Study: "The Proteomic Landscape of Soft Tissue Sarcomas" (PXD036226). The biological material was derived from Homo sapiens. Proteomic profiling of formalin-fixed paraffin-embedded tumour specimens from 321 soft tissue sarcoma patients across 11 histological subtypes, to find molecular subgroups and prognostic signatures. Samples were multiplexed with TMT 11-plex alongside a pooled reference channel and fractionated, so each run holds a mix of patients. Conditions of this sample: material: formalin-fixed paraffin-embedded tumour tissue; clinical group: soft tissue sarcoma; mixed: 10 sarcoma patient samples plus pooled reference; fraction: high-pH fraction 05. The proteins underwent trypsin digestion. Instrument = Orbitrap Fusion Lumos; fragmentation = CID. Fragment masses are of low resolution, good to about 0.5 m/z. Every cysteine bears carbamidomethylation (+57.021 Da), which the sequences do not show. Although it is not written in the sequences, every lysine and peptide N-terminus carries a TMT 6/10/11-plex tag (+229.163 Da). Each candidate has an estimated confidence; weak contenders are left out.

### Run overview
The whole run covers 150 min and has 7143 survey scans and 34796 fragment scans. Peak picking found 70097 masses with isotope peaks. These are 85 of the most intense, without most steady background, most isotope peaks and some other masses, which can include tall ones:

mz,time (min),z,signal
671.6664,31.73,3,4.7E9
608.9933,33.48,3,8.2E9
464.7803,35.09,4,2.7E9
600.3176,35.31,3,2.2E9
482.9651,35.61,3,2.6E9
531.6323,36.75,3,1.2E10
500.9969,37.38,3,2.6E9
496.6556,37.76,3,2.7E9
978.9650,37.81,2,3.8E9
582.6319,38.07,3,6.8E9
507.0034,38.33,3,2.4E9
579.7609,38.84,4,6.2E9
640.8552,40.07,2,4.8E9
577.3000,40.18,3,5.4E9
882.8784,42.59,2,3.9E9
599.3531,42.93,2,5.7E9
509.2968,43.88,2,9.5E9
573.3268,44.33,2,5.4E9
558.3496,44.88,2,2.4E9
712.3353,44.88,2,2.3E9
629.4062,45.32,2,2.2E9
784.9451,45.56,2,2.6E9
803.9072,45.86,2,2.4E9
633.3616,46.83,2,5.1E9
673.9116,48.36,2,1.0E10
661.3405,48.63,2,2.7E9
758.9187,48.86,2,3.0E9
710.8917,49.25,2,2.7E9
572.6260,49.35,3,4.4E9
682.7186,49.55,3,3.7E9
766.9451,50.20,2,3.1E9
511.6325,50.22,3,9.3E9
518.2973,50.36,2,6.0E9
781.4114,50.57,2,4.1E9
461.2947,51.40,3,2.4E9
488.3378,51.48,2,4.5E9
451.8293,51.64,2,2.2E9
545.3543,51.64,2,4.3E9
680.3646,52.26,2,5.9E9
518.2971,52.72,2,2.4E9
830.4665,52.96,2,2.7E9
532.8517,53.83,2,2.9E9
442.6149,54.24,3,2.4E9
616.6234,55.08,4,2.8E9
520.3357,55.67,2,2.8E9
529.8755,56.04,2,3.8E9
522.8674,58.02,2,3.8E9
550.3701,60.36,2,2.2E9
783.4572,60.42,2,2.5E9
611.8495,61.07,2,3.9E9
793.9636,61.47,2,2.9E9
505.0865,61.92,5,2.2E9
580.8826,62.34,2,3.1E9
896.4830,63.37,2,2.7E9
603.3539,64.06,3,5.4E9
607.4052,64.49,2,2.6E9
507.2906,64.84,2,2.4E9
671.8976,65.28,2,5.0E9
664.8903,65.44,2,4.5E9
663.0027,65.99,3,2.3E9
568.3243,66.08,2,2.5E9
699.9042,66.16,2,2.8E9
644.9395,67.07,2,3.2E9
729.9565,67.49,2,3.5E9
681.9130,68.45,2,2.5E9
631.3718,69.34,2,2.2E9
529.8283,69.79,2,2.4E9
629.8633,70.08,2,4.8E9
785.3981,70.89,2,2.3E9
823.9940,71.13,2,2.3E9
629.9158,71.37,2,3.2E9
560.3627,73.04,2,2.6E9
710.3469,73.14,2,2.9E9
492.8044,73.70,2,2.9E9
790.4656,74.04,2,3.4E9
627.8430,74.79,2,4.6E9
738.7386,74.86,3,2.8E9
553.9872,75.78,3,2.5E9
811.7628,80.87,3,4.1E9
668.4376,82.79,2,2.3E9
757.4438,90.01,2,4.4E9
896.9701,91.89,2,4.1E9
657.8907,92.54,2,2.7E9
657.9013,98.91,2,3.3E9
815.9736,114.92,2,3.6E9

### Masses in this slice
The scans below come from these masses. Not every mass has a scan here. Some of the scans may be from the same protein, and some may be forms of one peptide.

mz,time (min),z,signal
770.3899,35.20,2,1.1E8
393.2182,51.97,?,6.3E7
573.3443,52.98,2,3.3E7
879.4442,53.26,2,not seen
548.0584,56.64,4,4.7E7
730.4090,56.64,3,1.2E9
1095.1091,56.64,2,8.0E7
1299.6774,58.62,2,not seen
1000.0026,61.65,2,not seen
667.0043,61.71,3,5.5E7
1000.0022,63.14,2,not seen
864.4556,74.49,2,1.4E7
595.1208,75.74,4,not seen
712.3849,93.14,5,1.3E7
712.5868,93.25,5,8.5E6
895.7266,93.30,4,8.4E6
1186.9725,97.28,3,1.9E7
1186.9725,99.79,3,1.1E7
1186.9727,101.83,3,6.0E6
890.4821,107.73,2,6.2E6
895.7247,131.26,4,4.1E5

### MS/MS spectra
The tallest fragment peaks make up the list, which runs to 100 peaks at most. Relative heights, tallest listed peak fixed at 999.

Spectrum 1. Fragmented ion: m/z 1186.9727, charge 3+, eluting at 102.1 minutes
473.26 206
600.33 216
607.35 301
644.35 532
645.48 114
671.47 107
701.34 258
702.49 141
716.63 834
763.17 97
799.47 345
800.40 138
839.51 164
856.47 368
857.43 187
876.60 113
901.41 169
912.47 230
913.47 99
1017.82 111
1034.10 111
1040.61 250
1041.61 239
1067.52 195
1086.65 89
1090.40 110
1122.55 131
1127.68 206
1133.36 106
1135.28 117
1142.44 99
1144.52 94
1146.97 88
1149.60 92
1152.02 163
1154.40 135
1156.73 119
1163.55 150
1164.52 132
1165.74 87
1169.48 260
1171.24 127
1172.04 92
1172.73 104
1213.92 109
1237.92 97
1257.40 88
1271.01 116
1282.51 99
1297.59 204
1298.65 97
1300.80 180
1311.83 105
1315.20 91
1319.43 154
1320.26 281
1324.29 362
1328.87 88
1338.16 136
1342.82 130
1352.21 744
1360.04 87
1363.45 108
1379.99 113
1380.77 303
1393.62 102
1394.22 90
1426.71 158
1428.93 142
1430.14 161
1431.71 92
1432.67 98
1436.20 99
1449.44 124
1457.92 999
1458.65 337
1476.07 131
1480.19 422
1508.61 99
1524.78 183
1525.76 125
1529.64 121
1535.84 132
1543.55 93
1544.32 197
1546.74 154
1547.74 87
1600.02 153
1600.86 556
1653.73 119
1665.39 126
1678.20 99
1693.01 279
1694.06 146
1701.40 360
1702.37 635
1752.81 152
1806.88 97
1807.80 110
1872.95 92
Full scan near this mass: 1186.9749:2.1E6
Match: ELQAQLQEQ[Deamidated]QVQVEMDMSKPDLTAALR [40%]; else ELQAQLQEQQ[Deamidated]VQVEMDMSKPDLTAALR [40%]; else ELQAQLQEQQVQ[Deamidated]VEMDMSKPDLTAALR [10%]; else ELQAQLQ[Deamidated]EQQVQVEMDMSKPDLTAALR [5%]
Fragment annotation (best match):
- 600.33: b3
- 607.35: y9 2+
- 644.35: y6
- 645.48: y6 isotope
- 671.47: b4
- 716.63: y11 2+
- 799.47: b5
- 800.40: b5 isotope
- 839.51: y13 2+ or y8-NH3
- 856.47: y8
- 857.43: y8 isotope
- 912.47: b6
- 913.47: b6 isotope
- 1017.82: y16 2+
- 1040.61: b7
- 1067.52: y17 2+ or y26 3+
- 1300.80: y10
- 1324.29: y21 2+
- 1352.21: b19 2+
- 1380.77: y22 2+
- 1426.71: b10
- 1431.71: y11
- 1432.67: y11 isotope
- 1457.92: b21 2+
- 1480.19: y24 2+
- 1544.32: y25 2+
- 1546.74: y12
- 1547.74: y12 isotope
- 1600.86: y26 2+ or b24 2+
- 1693.01: b26 2+
- 1752.81: b13
- 1806.88: y14
- 1807.80: y14 isotope

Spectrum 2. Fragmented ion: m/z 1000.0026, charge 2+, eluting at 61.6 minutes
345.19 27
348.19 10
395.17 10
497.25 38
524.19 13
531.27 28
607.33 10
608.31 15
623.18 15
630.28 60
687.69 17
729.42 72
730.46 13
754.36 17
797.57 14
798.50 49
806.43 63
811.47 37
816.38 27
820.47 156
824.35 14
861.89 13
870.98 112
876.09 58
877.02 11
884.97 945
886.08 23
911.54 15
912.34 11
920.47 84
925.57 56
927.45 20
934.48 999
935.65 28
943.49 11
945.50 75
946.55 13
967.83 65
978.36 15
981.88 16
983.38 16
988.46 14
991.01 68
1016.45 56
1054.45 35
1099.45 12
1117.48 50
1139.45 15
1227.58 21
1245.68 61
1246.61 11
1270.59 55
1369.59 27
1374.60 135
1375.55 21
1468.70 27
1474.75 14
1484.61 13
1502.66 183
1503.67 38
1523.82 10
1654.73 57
Match: DGEVVSEATQQ[Deamidated]QHEVL [95%]
Fragment annotation:
- 345.19: b1
- 497.25: y4
- 531.27: b3
- 630.28: b4
- 729.42: b5
- 730.46: b5 isotope
- 754.36: y6
- 798.50: b6-H2O
- 816.38: b6
- 820.47: b13 2+
- 884.97: b14 2+
- 927.45: b7-H2O
- 934.48: b15 2+
- 945.50: b7
- 946.55: b7 isotope
- 991.01: prec-H2O 2+
- 1016.45: b8
- 1054.45: y9
- 1117.48: b9
- 1227.58: b10-H2O
- 1245.68: b10
- 1246.61: b10 isotope
- 1270.59: y11
- 1369.59: y12
- 1374.60: b11
- 1375.55: b11 isotope
- 1468.70: y13
- 1484.61: b12-H2O
- 1502.66: b12
- 1503.67: b12 isotope
- 1654.73: y15

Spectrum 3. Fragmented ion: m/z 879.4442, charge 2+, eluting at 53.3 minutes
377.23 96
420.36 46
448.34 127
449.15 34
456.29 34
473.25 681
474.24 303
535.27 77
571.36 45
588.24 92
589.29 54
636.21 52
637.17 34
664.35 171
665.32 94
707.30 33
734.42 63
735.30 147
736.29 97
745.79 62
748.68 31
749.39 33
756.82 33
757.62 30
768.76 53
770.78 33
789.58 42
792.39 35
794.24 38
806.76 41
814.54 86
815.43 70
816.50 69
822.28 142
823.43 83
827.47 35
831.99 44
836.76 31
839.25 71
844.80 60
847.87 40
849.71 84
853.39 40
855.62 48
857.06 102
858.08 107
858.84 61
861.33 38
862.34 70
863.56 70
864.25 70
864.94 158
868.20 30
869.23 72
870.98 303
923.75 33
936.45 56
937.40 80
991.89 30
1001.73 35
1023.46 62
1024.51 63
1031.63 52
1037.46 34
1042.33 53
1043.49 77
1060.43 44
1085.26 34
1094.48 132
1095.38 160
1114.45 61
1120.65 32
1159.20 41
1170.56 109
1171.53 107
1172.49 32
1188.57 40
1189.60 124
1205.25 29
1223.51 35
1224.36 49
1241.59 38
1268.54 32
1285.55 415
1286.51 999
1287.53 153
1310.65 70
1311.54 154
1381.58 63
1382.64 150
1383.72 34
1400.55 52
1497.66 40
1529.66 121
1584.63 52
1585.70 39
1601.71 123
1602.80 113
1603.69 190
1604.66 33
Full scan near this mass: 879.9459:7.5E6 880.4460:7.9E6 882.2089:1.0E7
Match: FASEASGYQDNIAR [99%]
Fragment annotation:
- 377.23: b1
- 448.34: b2
- 449.15: b2 isotope
- 456.29: y4-NH3
- 473.25: y4
- 535.27: b3
- 588.24: y5
- 664.35: b4
- 665.32: b4 isotope
- 707.30: a5
- 735.30: b5
- 822.28: b6
- 823.43: b6 isotope
- 936.45: y8
- 1023.46: y9
- 1024.51: b8-H2O
- 1094.48: y10
- 1170.56: b9
- 1223.51: y11
- 1268.54: b10-NH3
- 1285.55: b10
- 1310.65: y12
- 1382.64: b11-NH3
- 1383.72: b11-NH3 isotope

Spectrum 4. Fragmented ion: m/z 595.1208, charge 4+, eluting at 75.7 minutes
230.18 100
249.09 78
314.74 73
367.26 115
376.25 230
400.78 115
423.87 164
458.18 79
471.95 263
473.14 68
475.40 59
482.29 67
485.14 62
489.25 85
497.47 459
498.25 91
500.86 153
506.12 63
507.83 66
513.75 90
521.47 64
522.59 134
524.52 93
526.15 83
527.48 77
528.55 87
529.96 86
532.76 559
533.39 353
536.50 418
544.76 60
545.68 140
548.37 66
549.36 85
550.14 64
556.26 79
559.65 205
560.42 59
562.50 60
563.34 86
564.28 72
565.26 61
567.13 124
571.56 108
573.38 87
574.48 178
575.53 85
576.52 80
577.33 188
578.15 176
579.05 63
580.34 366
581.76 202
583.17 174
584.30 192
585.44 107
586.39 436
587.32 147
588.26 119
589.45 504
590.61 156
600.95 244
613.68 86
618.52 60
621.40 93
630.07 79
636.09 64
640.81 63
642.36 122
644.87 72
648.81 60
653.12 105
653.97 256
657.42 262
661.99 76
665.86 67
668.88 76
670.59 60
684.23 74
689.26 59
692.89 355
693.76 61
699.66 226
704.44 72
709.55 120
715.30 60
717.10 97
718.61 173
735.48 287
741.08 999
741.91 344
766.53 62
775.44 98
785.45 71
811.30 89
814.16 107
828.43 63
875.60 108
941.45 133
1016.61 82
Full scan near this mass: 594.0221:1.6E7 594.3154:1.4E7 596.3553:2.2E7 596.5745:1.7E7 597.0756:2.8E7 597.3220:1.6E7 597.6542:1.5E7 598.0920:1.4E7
Match: RIESLNEEIAFLKK [99%]
Fragment annotation:
- 376.25: y1
- 471.95: b6 2+
- 482.29: b2-NH3
- 497.47: y4 2+
- 532.76: y5 2+
- 536.50: b7 2+
- 589.45: y6 2+
- 600.95: b8 2+
- 653.97: y7 2+
- 657.42: b9 2+
- 692.89: b10 2+
- 715.30: b4
- 718.61: y8 2+
- 775.44: y9 2+
- 828.43: b5
- 875.60: y11 2+

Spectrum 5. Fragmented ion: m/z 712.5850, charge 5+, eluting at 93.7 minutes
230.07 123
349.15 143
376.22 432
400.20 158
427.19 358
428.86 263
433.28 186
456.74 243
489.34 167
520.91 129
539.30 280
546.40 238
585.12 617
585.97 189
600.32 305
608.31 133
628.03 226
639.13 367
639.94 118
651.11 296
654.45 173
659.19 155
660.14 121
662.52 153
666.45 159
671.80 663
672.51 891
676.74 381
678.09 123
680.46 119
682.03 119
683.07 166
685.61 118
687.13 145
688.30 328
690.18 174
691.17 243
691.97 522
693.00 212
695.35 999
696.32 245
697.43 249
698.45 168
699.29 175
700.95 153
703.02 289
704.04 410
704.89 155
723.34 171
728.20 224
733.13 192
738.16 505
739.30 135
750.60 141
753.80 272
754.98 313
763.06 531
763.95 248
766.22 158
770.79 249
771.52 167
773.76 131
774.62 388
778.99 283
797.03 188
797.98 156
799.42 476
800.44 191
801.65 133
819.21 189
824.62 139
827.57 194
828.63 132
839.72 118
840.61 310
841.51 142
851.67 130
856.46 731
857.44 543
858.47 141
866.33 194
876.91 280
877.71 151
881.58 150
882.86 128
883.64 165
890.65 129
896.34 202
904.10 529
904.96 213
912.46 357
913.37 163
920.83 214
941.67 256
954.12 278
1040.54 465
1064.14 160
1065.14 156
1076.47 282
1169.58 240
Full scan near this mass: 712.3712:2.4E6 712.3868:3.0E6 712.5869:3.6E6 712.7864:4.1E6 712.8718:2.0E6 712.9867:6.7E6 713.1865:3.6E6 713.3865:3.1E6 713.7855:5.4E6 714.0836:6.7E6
Match: ELQAQLQEQQVQ[Deamidated]VEMDMSKPDLTAALR [50%]; else ELQAQLQEQQ[Deamidated]VQVEMDMSKPDLTAALR [20%]; else ELQAQLQEQ[Deamidated]QVQVEMDMSKPDLTAALR [20%]
Fragment annotation (best match):
- 600.32: b3
- 754.98: y18 3+
- 799.42: b5
- 800.44: b5 isotope
- 840.61: y20 3+
- 856.46: y8
- 876.91: b13 2+
- 904.10: y14 2+
- 912.46: b6
- 913.37: b6 isotope
- 941.67: b14 2+
- 1040.54: b7
- 1169.58: b8

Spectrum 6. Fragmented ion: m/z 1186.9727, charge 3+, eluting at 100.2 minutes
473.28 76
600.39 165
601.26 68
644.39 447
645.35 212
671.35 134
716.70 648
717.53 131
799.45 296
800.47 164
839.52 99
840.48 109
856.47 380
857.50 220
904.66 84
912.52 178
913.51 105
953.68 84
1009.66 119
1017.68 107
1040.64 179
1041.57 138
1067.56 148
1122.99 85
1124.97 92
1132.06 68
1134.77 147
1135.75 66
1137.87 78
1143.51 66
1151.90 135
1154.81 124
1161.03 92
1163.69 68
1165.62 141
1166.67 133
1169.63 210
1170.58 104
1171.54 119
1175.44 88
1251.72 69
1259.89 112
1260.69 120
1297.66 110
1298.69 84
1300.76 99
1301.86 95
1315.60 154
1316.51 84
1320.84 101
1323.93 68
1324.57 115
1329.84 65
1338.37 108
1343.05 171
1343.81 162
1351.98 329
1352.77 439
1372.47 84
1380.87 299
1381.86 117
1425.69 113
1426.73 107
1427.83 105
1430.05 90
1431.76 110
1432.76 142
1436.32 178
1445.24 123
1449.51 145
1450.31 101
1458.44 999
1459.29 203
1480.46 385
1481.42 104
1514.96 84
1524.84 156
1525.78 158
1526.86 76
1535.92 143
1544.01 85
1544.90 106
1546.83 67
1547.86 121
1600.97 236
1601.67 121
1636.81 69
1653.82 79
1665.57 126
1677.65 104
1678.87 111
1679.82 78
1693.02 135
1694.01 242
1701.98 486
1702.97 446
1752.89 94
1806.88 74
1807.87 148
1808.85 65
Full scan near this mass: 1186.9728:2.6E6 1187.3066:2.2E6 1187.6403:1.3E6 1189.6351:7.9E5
Match: ELQAQLQEQQVQ[Deamidated]VEMDMSKPDLTAALR [40%]; else ELQAQLQEQQ[Deamidated]VQVEMDMSKPDLTAALR [25%]; else ELQAQLQEQ[Deamidated]QVQVEMDMSKPDLTAALR [15%]; else ELQAQLQ[Deamidated]EQQVQVEMDMSKPDLTAALR [10%]
Fragment annotation (best match):
- 600.39: b3
- 601.26: b3 isotope
- 644.39: y6
- 645.35: y6 isotope
- 671.35: b4
- 716.70: y11 2+
- 799.45: b5
- 800.47: b5 isotope
- 839.52: y13 2+ or y8-NH3
- 856.47: y8
- 857.50: y8 isotope
- 912.52: b6
- 913.51: b6 isotope
- 953.68: y15 2+
- 1040.64: b7
- 1041.57: b7 isotope
- 1067.56: y17 2+ or y26 3+
- 1132.06: y18 2+
- 1169.63: b8
- 1170.58: b8 isotope
- 1297.66: b9
- 1298.69: b9 isotope
- 1300.76: y10
- 1301.86: y10 isotope
- 1351.98: b19 2+
- 1380.87: y22 2+
- 1425.69: b10
- 1426.73: b10 isotope
- 1431.76: y11
- 1445.24: y23 2+
- 1458.44: b21 2+
- 1480.46: y24 2+
- 1514.96: b22 2+
- 1524.84: b11
- 1525.78: b11 isotope
- 1546.83: y12
- 1600.97: y26 2+ or b24 2+
- 1653.82: b12
- 1693.02: b26 2+
- 1752.89: b13
- 1806.88: y14

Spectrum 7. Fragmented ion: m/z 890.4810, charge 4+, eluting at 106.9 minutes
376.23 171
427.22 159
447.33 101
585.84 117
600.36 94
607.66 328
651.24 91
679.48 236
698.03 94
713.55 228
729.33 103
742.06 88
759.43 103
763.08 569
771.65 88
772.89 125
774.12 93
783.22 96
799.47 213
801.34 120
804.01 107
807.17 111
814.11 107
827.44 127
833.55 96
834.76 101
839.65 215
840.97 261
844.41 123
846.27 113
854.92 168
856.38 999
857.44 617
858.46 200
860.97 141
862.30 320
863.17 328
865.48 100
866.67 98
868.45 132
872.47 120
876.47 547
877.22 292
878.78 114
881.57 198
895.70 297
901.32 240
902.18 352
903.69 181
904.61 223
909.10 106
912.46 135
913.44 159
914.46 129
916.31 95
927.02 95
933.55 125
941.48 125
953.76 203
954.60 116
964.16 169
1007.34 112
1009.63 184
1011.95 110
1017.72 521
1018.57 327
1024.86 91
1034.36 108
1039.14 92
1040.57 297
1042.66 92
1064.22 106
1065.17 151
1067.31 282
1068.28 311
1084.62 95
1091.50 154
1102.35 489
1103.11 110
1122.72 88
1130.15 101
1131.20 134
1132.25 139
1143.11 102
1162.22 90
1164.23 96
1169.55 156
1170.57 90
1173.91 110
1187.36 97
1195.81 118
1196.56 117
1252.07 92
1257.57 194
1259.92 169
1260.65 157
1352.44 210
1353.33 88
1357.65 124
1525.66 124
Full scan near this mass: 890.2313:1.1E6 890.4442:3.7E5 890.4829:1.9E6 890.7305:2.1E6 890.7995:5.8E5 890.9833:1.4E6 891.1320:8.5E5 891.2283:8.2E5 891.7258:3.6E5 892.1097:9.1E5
Match: ELQAQLQEQQVQVEMDMSKPDLTAALR selected as M+1 [70%]; else ELQAQLQEQ[Deamidated]QVQVEMDMSKPDLTAALR [5%]
Fragment annotation (best match):
- 600.36: b3
- 607.66: y9 2+
- 759.43: y7
- 763.08: b11 2+
- 799.47: b5
- 839.65: y13 2+
- 856.38: y8
- 857.44: y8 isotope
- 876.47: b13 2+
- 912.46: b6
- 953.76: y15 2+
- 1017.72: y16 2+
- 1040.57: b7
- 1064.22: b16 2+
- 1067.31: y17 2+ or y26 3+
- 1131.20: y18 2+
- 1169.55: b8
- 1170.57: b8 isotope
- 1259.92: y20 2+

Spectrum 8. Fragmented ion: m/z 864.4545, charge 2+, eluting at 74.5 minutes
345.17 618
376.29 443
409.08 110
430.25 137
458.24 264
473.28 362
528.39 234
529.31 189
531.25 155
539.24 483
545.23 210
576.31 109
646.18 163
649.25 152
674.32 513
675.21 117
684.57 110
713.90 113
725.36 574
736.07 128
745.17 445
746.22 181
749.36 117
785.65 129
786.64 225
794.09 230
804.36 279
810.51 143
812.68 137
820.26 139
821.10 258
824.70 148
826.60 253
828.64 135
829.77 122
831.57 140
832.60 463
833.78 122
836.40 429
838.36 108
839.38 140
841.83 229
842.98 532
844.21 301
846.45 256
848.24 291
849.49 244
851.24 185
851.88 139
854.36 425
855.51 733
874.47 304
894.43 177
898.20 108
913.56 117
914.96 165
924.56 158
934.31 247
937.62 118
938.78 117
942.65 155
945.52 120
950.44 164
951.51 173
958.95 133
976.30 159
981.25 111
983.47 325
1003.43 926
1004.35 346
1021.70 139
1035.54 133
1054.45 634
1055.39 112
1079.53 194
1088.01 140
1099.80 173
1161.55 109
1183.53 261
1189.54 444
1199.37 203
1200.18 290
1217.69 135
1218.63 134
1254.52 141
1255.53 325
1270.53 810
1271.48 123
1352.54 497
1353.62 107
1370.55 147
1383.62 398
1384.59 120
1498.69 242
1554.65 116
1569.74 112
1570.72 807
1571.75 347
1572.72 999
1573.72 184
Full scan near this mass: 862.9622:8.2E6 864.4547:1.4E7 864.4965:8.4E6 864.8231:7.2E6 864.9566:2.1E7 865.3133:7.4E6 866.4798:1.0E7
Match: N[Deamidated]ISEAEEWYK [99%]
Fragment annotation:
- 345.17: b1
- 376.29: y1
- 430.25: a2
- 458.24: b2
- 539.24: y2
- 545.23: b3
- 674.32: b4
- 675.21: b4 isotope
- 725.36: y3
- 836.40: y4-H2O
- 854.36: y4
- 855.51: prec-H2O 2+
- 874.47: b6
- 983.47: y5
- 1003.43: b7
- 1004.35: b7 isotope
- 1054.45: y6
- 1055.39: y6 isotope
- 1161.55: a8
- 1183.53: y7
- 1189.54: b8
- 1270.53: y8
- 1271.48: y8 isotope
- 1352.54: b9
- 1353.62: b9 isotope
- 1383.62: y9
- 1384.59: y9 isotope

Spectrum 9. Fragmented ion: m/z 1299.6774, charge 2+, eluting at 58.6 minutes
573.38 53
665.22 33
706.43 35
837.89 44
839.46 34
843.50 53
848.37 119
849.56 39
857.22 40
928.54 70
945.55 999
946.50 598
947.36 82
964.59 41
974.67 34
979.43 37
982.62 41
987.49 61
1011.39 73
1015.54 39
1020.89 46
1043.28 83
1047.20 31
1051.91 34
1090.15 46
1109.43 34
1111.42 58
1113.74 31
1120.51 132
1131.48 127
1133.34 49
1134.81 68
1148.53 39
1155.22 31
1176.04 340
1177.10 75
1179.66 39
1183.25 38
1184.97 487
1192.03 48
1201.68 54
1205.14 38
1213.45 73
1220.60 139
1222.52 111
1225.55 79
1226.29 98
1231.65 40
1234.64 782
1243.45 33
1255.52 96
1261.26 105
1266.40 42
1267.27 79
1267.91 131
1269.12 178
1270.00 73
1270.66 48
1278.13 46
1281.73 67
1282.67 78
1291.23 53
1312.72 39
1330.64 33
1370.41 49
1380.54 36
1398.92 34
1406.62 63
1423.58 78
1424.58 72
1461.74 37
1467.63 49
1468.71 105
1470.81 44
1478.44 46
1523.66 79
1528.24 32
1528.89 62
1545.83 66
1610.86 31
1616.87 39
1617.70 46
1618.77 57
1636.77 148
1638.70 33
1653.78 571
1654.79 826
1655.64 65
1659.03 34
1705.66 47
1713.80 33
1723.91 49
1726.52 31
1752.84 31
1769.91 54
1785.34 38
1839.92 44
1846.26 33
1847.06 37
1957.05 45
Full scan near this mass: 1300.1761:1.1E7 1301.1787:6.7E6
Relative to scan 2, the neutral mass is about 599.35 Da heavier. Moved by the same mass, divided by the ion's charge: that scan's b13 2+ to 1120.51 (b18 2+ here), b14 2+ to 1184.97 (b19 2+ here), y9 to 1653.78 (y15 here).
Match: TIETRDGEVVSEATQQQHEVL [99%]
Fragment annotation:
- 573.38: b3
- 928.54: b6-NH3
- 945.55: b6
- 946.50: b6 isotope
- 982.62: y8
- 1120.51: b18 2+
- 1131.48: b8
- 1184.97: b19 2+
- 1213.45: b9-NH3
- 1312.72: b10-NH3
- 1467.63: y13
- 1545.83: b12
- 1616.87: b13
- 1617.70: b13 isotope
- 1636.77: y15-NH3
- 1653.78: y15
- 1957.05: b16-NH3

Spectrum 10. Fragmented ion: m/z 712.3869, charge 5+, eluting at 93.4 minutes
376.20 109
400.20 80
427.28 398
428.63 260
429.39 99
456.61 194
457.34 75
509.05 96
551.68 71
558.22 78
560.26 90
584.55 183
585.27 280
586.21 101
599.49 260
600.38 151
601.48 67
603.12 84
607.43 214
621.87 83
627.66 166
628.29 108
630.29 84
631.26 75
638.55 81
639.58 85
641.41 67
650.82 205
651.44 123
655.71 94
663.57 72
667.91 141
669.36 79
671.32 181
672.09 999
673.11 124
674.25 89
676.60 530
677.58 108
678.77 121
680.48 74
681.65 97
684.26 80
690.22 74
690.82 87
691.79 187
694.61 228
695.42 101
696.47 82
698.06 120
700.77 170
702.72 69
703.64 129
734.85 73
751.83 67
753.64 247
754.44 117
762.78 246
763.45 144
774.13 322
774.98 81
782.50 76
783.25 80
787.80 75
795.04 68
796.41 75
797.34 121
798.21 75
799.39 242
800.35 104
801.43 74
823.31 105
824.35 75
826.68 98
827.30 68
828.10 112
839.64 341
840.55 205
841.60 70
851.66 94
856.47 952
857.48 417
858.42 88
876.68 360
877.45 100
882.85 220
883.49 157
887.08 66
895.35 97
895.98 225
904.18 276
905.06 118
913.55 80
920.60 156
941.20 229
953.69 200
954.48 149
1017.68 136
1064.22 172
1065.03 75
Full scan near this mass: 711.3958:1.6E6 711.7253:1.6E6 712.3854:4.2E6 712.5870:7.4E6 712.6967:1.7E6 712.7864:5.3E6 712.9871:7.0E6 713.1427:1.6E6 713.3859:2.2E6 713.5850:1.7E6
Match: ELQAQLQEQQVQVEMDMSKPDLTAALR [99%]
Fragment annotation:
- 671.32: b4
- 774.13: y12 2+
- 782.50: b5-NH3
- 799.39: b5
- 800.35: b5 isotope
- 839.64: y13 2+
- 856.47: y8
- 857.48: y8 isotope
- 876.68: b13 2+
- 904.18: y14 2+
- 941.20: b14 2+
- 953.69: y15 2+
- 1017.68: y16 2+
- 1064.22: b16 2+

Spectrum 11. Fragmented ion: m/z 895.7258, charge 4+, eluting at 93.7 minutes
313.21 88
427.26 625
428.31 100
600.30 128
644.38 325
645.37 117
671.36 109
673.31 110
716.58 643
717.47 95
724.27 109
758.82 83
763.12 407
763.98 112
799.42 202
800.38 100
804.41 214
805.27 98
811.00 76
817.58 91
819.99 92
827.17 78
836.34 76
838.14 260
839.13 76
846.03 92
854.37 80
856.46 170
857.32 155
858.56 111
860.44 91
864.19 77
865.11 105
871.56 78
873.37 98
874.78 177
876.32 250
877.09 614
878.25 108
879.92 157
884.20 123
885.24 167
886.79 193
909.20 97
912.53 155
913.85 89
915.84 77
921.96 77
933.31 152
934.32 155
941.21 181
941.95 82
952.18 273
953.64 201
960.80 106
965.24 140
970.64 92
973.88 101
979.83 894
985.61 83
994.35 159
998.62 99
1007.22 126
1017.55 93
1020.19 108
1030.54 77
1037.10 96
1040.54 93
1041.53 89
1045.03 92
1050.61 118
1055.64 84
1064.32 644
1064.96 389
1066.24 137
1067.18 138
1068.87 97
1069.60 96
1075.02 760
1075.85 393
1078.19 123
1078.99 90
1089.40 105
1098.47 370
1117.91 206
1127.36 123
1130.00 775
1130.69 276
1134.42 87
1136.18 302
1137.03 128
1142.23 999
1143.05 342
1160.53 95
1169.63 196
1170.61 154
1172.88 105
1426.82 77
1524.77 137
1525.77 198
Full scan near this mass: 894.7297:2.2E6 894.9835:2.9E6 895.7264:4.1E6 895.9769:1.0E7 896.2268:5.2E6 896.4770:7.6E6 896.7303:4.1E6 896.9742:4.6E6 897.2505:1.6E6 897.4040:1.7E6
Relative to scan 10, this peptide measures about 21.98 Da heavier. The peaks in common include that scan's b4, b5 and y8. Moved by the same mass, divided by the ion's charge: that scan's b14 2+ to 952.18, b16 2+ to 1075.02.
Match: ELQAQLQEQQVQVEMDMSKPDLTAALR, carrying a sodium ion in place of a proton (+21.982 Da) at an undetermined site [90%]
Fragment annotation:
- 600.30: b3
- 644.38: y6
- 645.37: y6 isotope
- 671.36: b4
- 716.58: y11 2+
- 763.12: b11 2+
- 799.42: b5
- 800.38: b5 isotope
- 827.17: b12 2+
- 856.46: y8
- 912.53: b6
- 921.96: y22-H2O 3+
- 952.18: b14 2+
- 1017.55: b15 2+
- 1037.10: y25 3+
- 1040.54: b7
- 1066.24: b16-H2O 2+
- 1075.02: b16 2+
- 1078.19: y17 2+
- 1142.23: y18 2+
- 1169.63: b8
- 1170.61: b8 isotope
- 1524.77: b11

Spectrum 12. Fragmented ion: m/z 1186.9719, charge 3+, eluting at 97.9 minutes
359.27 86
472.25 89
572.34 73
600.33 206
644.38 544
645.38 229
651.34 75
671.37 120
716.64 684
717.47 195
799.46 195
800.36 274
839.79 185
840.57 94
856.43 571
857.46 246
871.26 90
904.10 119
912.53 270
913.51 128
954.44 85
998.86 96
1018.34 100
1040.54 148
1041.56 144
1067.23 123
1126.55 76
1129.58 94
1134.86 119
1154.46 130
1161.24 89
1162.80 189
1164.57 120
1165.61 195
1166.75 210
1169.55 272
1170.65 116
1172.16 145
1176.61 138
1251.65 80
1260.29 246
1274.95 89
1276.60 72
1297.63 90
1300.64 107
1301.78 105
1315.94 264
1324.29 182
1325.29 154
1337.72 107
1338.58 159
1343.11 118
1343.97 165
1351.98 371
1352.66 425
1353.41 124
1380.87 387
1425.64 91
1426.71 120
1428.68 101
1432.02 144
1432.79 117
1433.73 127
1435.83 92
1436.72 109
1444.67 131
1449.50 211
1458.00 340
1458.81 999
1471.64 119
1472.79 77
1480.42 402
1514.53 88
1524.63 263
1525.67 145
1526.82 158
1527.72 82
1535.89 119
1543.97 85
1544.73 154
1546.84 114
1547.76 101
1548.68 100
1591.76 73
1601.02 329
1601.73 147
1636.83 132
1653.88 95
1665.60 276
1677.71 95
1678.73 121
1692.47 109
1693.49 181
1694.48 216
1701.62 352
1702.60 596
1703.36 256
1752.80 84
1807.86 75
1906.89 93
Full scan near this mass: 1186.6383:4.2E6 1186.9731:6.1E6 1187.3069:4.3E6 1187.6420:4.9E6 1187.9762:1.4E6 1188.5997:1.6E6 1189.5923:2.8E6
Match: ELQAQLQEQQ[Deamidated]VQVEMDMSKPDLTAALR [30%]; else ELQAQLQEQQVQ[Deamidated]VEMDMSKPDLTAALR [15%]
Fragment annotation (best match):
- 359.27: y3 or b1
- 472.25: b2
- 572.34: a3
- 600.33: b3
- 644.38: y6
- 645.38: y6 isotope
- 651.34: y10 2+
- 671.37: b4
- 716.64: y11 2+
- 799.46: b5
- 839.79: y13 2+
- 856.43: y8
- 857.46: y8 isotope
- 904.10: y14 2+
- 912.53: b6
- 913.51: b6 isotope
- 1040.54: b7
- 1067.23: y17 2+
- 1164.57: b18-H2O 2+
- 1169.55: b8
- 1170.65: b8 isotope
- 1260.29: y20 2+
- 1297.63: b9
- 1300.64: y10
- 1301.78: y10 isotope
- 1324.29: y21 2+
- 1352.66: b19 2+
- 1380.87: y22 2+
- 1426.71: b10
- 1444.67: y23 2+
- 1458.00: b21 2+
- 1480.42: y24 2+
- 1544.73: y25 2+
- 1546.84: y12
- 1547.76: y12 isotope
- 1601.02: y26 2+ or b24 2+
- 1636.83: b12-NH3 or b25 2+
- 1653.88: b12
- 1677.71: y13
- 1678.73: y13 isotope
- 1752.80: b13

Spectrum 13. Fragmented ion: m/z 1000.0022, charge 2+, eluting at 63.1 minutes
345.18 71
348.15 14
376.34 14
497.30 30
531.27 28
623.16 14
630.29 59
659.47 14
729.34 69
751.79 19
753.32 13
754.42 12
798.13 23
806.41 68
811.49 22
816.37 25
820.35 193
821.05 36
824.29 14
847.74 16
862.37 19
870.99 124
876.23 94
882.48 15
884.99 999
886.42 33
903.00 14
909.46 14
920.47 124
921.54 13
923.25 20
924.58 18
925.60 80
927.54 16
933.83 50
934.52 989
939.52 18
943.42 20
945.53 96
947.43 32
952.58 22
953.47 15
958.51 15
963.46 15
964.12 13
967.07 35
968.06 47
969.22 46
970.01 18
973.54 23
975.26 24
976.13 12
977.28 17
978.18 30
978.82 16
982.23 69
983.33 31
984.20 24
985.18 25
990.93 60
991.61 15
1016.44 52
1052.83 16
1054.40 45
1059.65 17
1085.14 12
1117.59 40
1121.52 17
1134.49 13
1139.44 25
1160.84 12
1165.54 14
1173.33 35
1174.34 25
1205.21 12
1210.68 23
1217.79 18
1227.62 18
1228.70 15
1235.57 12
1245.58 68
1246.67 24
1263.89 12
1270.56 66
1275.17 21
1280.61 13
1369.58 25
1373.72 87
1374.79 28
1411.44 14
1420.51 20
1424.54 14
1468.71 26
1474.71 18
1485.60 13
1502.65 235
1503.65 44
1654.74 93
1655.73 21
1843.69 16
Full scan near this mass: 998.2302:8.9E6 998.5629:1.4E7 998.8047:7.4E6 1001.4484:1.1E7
Same precursor as scan 2. A modification may sit on another residue here, which would move the fragments between the two sites. Shared peaks include that scan's b14 2+, b15 2+, y4, y9, y11, y12, y13 and y15.
Match: DGEVVSEATQQQ[Deamidated]HEVL [75%]; else DGEVVSEATQQ[Deamidated]QHEVL [20%]
Fragment annotation (best match):
- 345.18: b1
- 497.30: y4
- 531.27: b3
- 630.29: b4
- 729.34: b5
- 816.37: b6
- 820.35: b13 2+
- 884.99: b14 2+
- 925.60: b15-H2O 2+
- 934.52: b15 2+
- 945.53: b7
- 990.93: prec-H2O 2+
- 1016.44: b8
- 1054.40: y9
- 1117.59: b9
- 1245.58: b10
- 1246.67: b10 isotope
- 1270.56: y11
- 1369.58: y12
- 1373.72: b11
- 1374.79: b11 isotope
- 1468.71: y13
- 1502.65: b12
- 1503.65: b12 isotope
- 1654.74: y15
- 1655.73: y15 isotope

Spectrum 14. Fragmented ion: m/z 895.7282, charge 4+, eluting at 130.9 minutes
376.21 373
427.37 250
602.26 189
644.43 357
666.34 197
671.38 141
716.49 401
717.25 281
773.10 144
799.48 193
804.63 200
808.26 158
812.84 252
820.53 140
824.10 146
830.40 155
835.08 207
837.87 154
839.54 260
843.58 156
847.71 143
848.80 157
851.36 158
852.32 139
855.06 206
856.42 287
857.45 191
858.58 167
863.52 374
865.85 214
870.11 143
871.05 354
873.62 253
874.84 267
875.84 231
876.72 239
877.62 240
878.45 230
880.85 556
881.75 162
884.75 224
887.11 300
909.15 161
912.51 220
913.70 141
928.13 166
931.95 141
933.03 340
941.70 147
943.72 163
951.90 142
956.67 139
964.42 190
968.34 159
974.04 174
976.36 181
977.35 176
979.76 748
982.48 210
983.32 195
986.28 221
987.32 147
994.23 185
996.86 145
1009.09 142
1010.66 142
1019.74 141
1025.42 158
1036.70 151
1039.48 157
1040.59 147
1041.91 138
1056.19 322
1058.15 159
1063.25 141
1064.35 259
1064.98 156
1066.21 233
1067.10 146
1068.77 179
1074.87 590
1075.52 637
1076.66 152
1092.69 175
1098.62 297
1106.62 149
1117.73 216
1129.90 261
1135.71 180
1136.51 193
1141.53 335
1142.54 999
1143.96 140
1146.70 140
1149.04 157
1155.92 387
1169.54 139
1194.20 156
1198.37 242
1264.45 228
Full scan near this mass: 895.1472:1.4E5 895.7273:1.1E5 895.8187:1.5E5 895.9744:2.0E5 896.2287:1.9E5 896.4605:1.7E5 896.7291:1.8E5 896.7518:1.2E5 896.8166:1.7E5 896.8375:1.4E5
Same precursor as scan 11, but 37 min later. Recurring here: scan 11's b4, b5, b6, b8, y6, y8, y11 2+ and y18 2+.
Match: ELQAQLQEQQVQVEMDMSKPDLTAALR with a sodium ion in place of a proton (+21.982 Da) (unlocalised) [90%]
Fragment annotation:
- 644.43: y6
- 671.38: b4
- 716.49: y11 2+
- 799.48: b5
- 839.54: y13 2+ or y8-NH3
- 856.42: y8
- 857.45: y8 isotope
- 876.72: b13 2+
- 912.51: b6
- 913.70: b6 isotope
- 1075.52: b16 2+
- 1142.54: y18 2+
- 1169.54: b8

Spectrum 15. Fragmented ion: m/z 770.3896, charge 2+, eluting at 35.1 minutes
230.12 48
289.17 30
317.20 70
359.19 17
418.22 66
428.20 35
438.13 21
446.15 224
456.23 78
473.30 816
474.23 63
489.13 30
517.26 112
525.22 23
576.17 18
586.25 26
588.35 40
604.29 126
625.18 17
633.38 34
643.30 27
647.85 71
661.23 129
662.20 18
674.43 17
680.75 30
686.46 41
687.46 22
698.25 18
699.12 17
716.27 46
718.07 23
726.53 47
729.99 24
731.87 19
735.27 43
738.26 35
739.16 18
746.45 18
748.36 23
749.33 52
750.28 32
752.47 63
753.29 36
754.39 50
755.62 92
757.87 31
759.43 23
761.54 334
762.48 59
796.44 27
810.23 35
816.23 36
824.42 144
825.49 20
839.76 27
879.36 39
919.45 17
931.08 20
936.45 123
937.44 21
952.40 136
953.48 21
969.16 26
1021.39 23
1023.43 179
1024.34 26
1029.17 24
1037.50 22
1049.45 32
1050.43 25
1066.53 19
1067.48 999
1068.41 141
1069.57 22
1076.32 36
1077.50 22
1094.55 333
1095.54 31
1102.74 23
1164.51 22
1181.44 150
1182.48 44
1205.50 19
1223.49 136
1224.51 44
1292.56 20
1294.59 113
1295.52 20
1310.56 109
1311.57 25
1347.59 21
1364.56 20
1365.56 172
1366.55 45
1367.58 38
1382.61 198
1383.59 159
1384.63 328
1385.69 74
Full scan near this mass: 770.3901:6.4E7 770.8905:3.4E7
Compared with scan 3, this peptide measures about 218.11 Da lighter. The peaks in common include scan 3's y4, y5, y8, y9, y10 and y11. Moved by the same mass: scan 3's b3 to 317.20 (b1 here), b4 to 446.15 (b2 here), b5 to 517.26 (b3 here), b6 to 604.29 (b4 here), b9 to 952.40 (b7 here).
Match: SEASGYQDNIAR [99%]
Fragment annotation:
- 289.17: a1
- 317.20: b1
- 359.19: y3
- 418.22: a2
- 428.20: b2-H2O
- 446.15: b2
- 456.23: y4-NH3
- 473.30: y4
- 474.23: y4 isotope
- 517.26: b3
- 586.25: b4-H2O
- 588.35: y5
- 604.29: b4
- 633.38: a5
- 643.30: b5-H2O
- 661.23: b5
- 662.20: b5 isotope
- 716.27: y6
- 761.54: prec-H2O 2+
- 824.42: b6
- 825.49: b6 isotope
- 879.36: y7
- 936.45: y8
- 937.44: y8 isotope
- 952.40: b7
- 953.48: b7 isotope
- 1023.43: y9
- 1024.34: y9 isotope
- 1049.45: b8-H2O
- 1067.48: b8
- 1068.41: b8 isotope
- 1094.55: y10
- 1095.54: y10 isotope
- 1164.51: b9-NH3
- 1181.44: b9
- 1182.48: b9 isotope
- 1205.50: y11-H2O
- 1223.49: y11
- 1224.51: y11 isotope
- 1294.59: b10
- 1295.52: b10 isotope
- 1347.59: b11-H2O
- 1365.56: b11
- 1366.55: b11 isotope

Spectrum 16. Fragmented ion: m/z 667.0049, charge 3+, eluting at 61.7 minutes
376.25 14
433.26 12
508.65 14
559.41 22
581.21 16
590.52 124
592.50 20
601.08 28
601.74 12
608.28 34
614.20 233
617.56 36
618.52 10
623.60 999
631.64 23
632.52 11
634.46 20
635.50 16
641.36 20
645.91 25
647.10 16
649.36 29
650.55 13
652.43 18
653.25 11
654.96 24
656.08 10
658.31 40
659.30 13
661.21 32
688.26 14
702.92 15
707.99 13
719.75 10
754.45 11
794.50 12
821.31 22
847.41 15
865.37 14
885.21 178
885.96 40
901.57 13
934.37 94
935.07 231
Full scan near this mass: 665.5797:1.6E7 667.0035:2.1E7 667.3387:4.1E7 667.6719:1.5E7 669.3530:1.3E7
Match: DGEVVSEATQQ[Deamidated]QHEVL [45%]; else DGEVVSEATQQQ[Deamidated]HEVL [25%]; else DGEVVSEATQ[Deamidated]QQHEVL [5%]
Fragment annotation (best match):
- 559.41: b9 2+
- 592.50: y10 2+
- 608.28: y5-NH3
- 614.20: b10-H2O 2+
- 623.60: b10 2+
- 661.21: prec-H2O 3+
- 885.21: b14 2+
- 934.37: b15 2+

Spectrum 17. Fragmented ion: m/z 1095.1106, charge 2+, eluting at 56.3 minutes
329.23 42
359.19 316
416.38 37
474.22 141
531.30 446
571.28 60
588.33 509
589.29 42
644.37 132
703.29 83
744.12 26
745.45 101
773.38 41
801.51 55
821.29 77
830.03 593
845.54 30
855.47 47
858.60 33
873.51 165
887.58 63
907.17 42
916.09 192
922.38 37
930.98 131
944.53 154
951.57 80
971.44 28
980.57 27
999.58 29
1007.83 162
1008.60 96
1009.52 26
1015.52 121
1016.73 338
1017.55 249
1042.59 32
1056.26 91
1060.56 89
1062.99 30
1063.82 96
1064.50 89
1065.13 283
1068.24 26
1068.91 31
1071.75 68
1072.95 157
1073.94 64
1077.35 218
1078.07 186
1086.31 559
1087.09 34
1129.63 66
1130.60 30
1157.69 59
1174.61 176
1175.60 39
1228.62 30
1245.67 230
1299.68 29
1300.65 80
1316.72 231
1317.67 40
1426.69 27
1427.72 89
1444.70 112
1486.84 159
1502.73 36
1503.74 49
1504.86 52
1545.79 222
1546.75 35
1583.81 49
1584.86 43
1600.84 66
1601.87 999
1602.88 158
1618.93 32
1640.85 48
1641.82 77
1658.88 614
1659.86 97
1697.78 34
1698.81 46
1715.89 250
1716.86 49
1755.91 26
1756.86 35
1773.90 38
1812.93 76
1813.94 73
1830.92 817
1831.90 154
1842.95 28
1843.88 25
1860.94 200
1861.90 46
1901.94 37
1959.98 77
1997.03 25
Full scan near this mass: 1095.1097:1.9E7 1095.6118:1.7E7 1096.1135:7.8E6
Match: VSDLTQAANKN[Deamidated]NDALR [90%]; else VSDLTQAANKNN[Deamidated]DALR [10%]
Fragment annotation (best match):
- 329.23: b1
- 359.19: y3
- 416.38: b2
- 474.22: y4
- 531.30: b3
- 571.28: y5-NH3
- 588.33: y5
- 589.29: y5 isotope
- 644.37: b4
- 703.29: y6
- 745.45: b5
- 773.38: y12 2+
- 830.03: y13 2+
- 845.54: a6
- 855.47: b6-H2O
- 873.51: b6
- 887.58: y14 2+
- 916.09: b13 2+
- 930.98: y15 2+
- 944.53: b7
- 951.57: b14 2+
- 1015.52: b8
- 1042.59: y7-H2O
- 1060.56: y7
- 1086.31: prec-H2O 2+
- 1129.63: b9
- 1130.60: b9 isotope
- 1157.69: y8-NH3
- 1174.61: y8
- 1175.60: y8 isotope
- 1228.62: y9-NH3
- 1245.67: y9
- 1299.68: y10-NH3
- 1316.72: y10
- 1317.67: y10 isotope
- 1426.69: y11-H2O
- 1427.72: y11-NH3
- 1444.70: y11
- 1486.84: b10
- 1545.79: y12
- 1546.75: y12 isotope
- 1583.81: b11-H2O
- 1601.87: b11
- 1602.88: b11 isotope
- 1640.85: y13-H2O
- 1641.82: y13-NH3
- 1658.88: y13
- 1659.86: y13 isotope
- 1698.81: b12-NH3
- 1715.89: b12
- 1716.86: b12 isotope
- 1755.91: y14-H2O
- 1756.86: y14-NH3
- 1773.90: y14
- 1812.93: b13-H2O
- 1830.92: b13
- 1831.90: b13 isotope
- 1842.95: y15-H2O
- 1860.94: y15
- 1861.90: y15 isotope
- 1901.94: b14
- 1997.03: b15-H2O

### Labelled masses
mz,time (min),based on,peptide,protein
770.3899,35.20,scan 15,SEASGYQDNIAR,DES
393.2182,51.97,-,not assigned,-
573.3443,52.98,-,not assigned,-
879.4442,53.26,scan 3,FASEASGYQDNIAR,DES
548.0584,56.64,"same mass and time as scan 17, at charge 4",VSDLTQAANKN[Deamidated]NDALR (site uncertain),DES
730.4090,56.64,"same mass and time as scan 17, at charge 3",VSDLTQAANKN[Deamidated]NDALR (site uncertain),DES
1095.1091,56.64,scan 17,VSDLTQAANKN[Deamidated]NDALR (site uncertain),DES
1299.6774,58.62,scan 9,TIETRDGEVVSEATQQQHEVL,DES
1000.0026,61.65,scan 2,DGEVVSEATQQ[Deamidated]QHEVL,DES
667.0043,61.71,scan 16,DGEVVSEATQQ[Deamidated]QHEVL (only a guess),"DES, if the peptide is right"
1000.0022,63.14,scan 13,DGEVVSEATQQQ[Deamidated]HEVL (site uncertain),DES
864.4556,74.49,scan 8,N[Deamidated]ISEAEEWYK,DES
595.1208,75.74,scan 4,RIESLNEEIAFLKK,DES
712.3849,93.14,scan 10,ELQAQLQEQQVQVEMDMSKPDLTAALR,DES
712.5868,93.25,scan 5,ELQAQLQEQQVQ[Deamidated]VEMDMSKPDLTAALR (site uncertain),DES
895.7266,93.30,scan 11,ELQAQLQEQQVQVEMDMSKPDLTAALR with a sodium ion in place of a proton (+21.982 Da); the site is not settled,DES
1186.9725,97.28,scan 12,ELQAQLQEQQ[Deamidated]VQVEMDMSKPDLTAALR (only a guess),"DES, if the peptide is right"
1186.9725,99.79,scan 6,ELQAQLQEQQVQ[Deamidated]VEMDMSKPDLTAALR (site uncertain),DES
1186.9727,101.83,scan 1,ELQAQLQEQ[Deamidated]QVQVEMDMSKPDLTAALR (site uncertain),DES
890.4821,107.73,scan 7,ELQAQLQEQQVQVEMDMSKPDLTAALR selected as M+1 (uncertain),"DES, if the peptide is right"
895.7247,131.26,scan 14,"ELQAQLQEQQVQVEMDMSKPDLTAALR, carrying a sodium ion in place of a proton (+21.982 Da) at an undetermined site",DES

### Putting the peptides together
- Scans 1, 2, 3, 4, 5, 6, 8, 9, 10, 11, 13, 14, 15 and 17: 8 peptides of Desmin (DES, P17661). These scans cover residues 228-241, 249-275, 288-297, 300-315, 356-369 and 450-470 of its 470 residues. Scans 7, 12 and 16 may belong here too.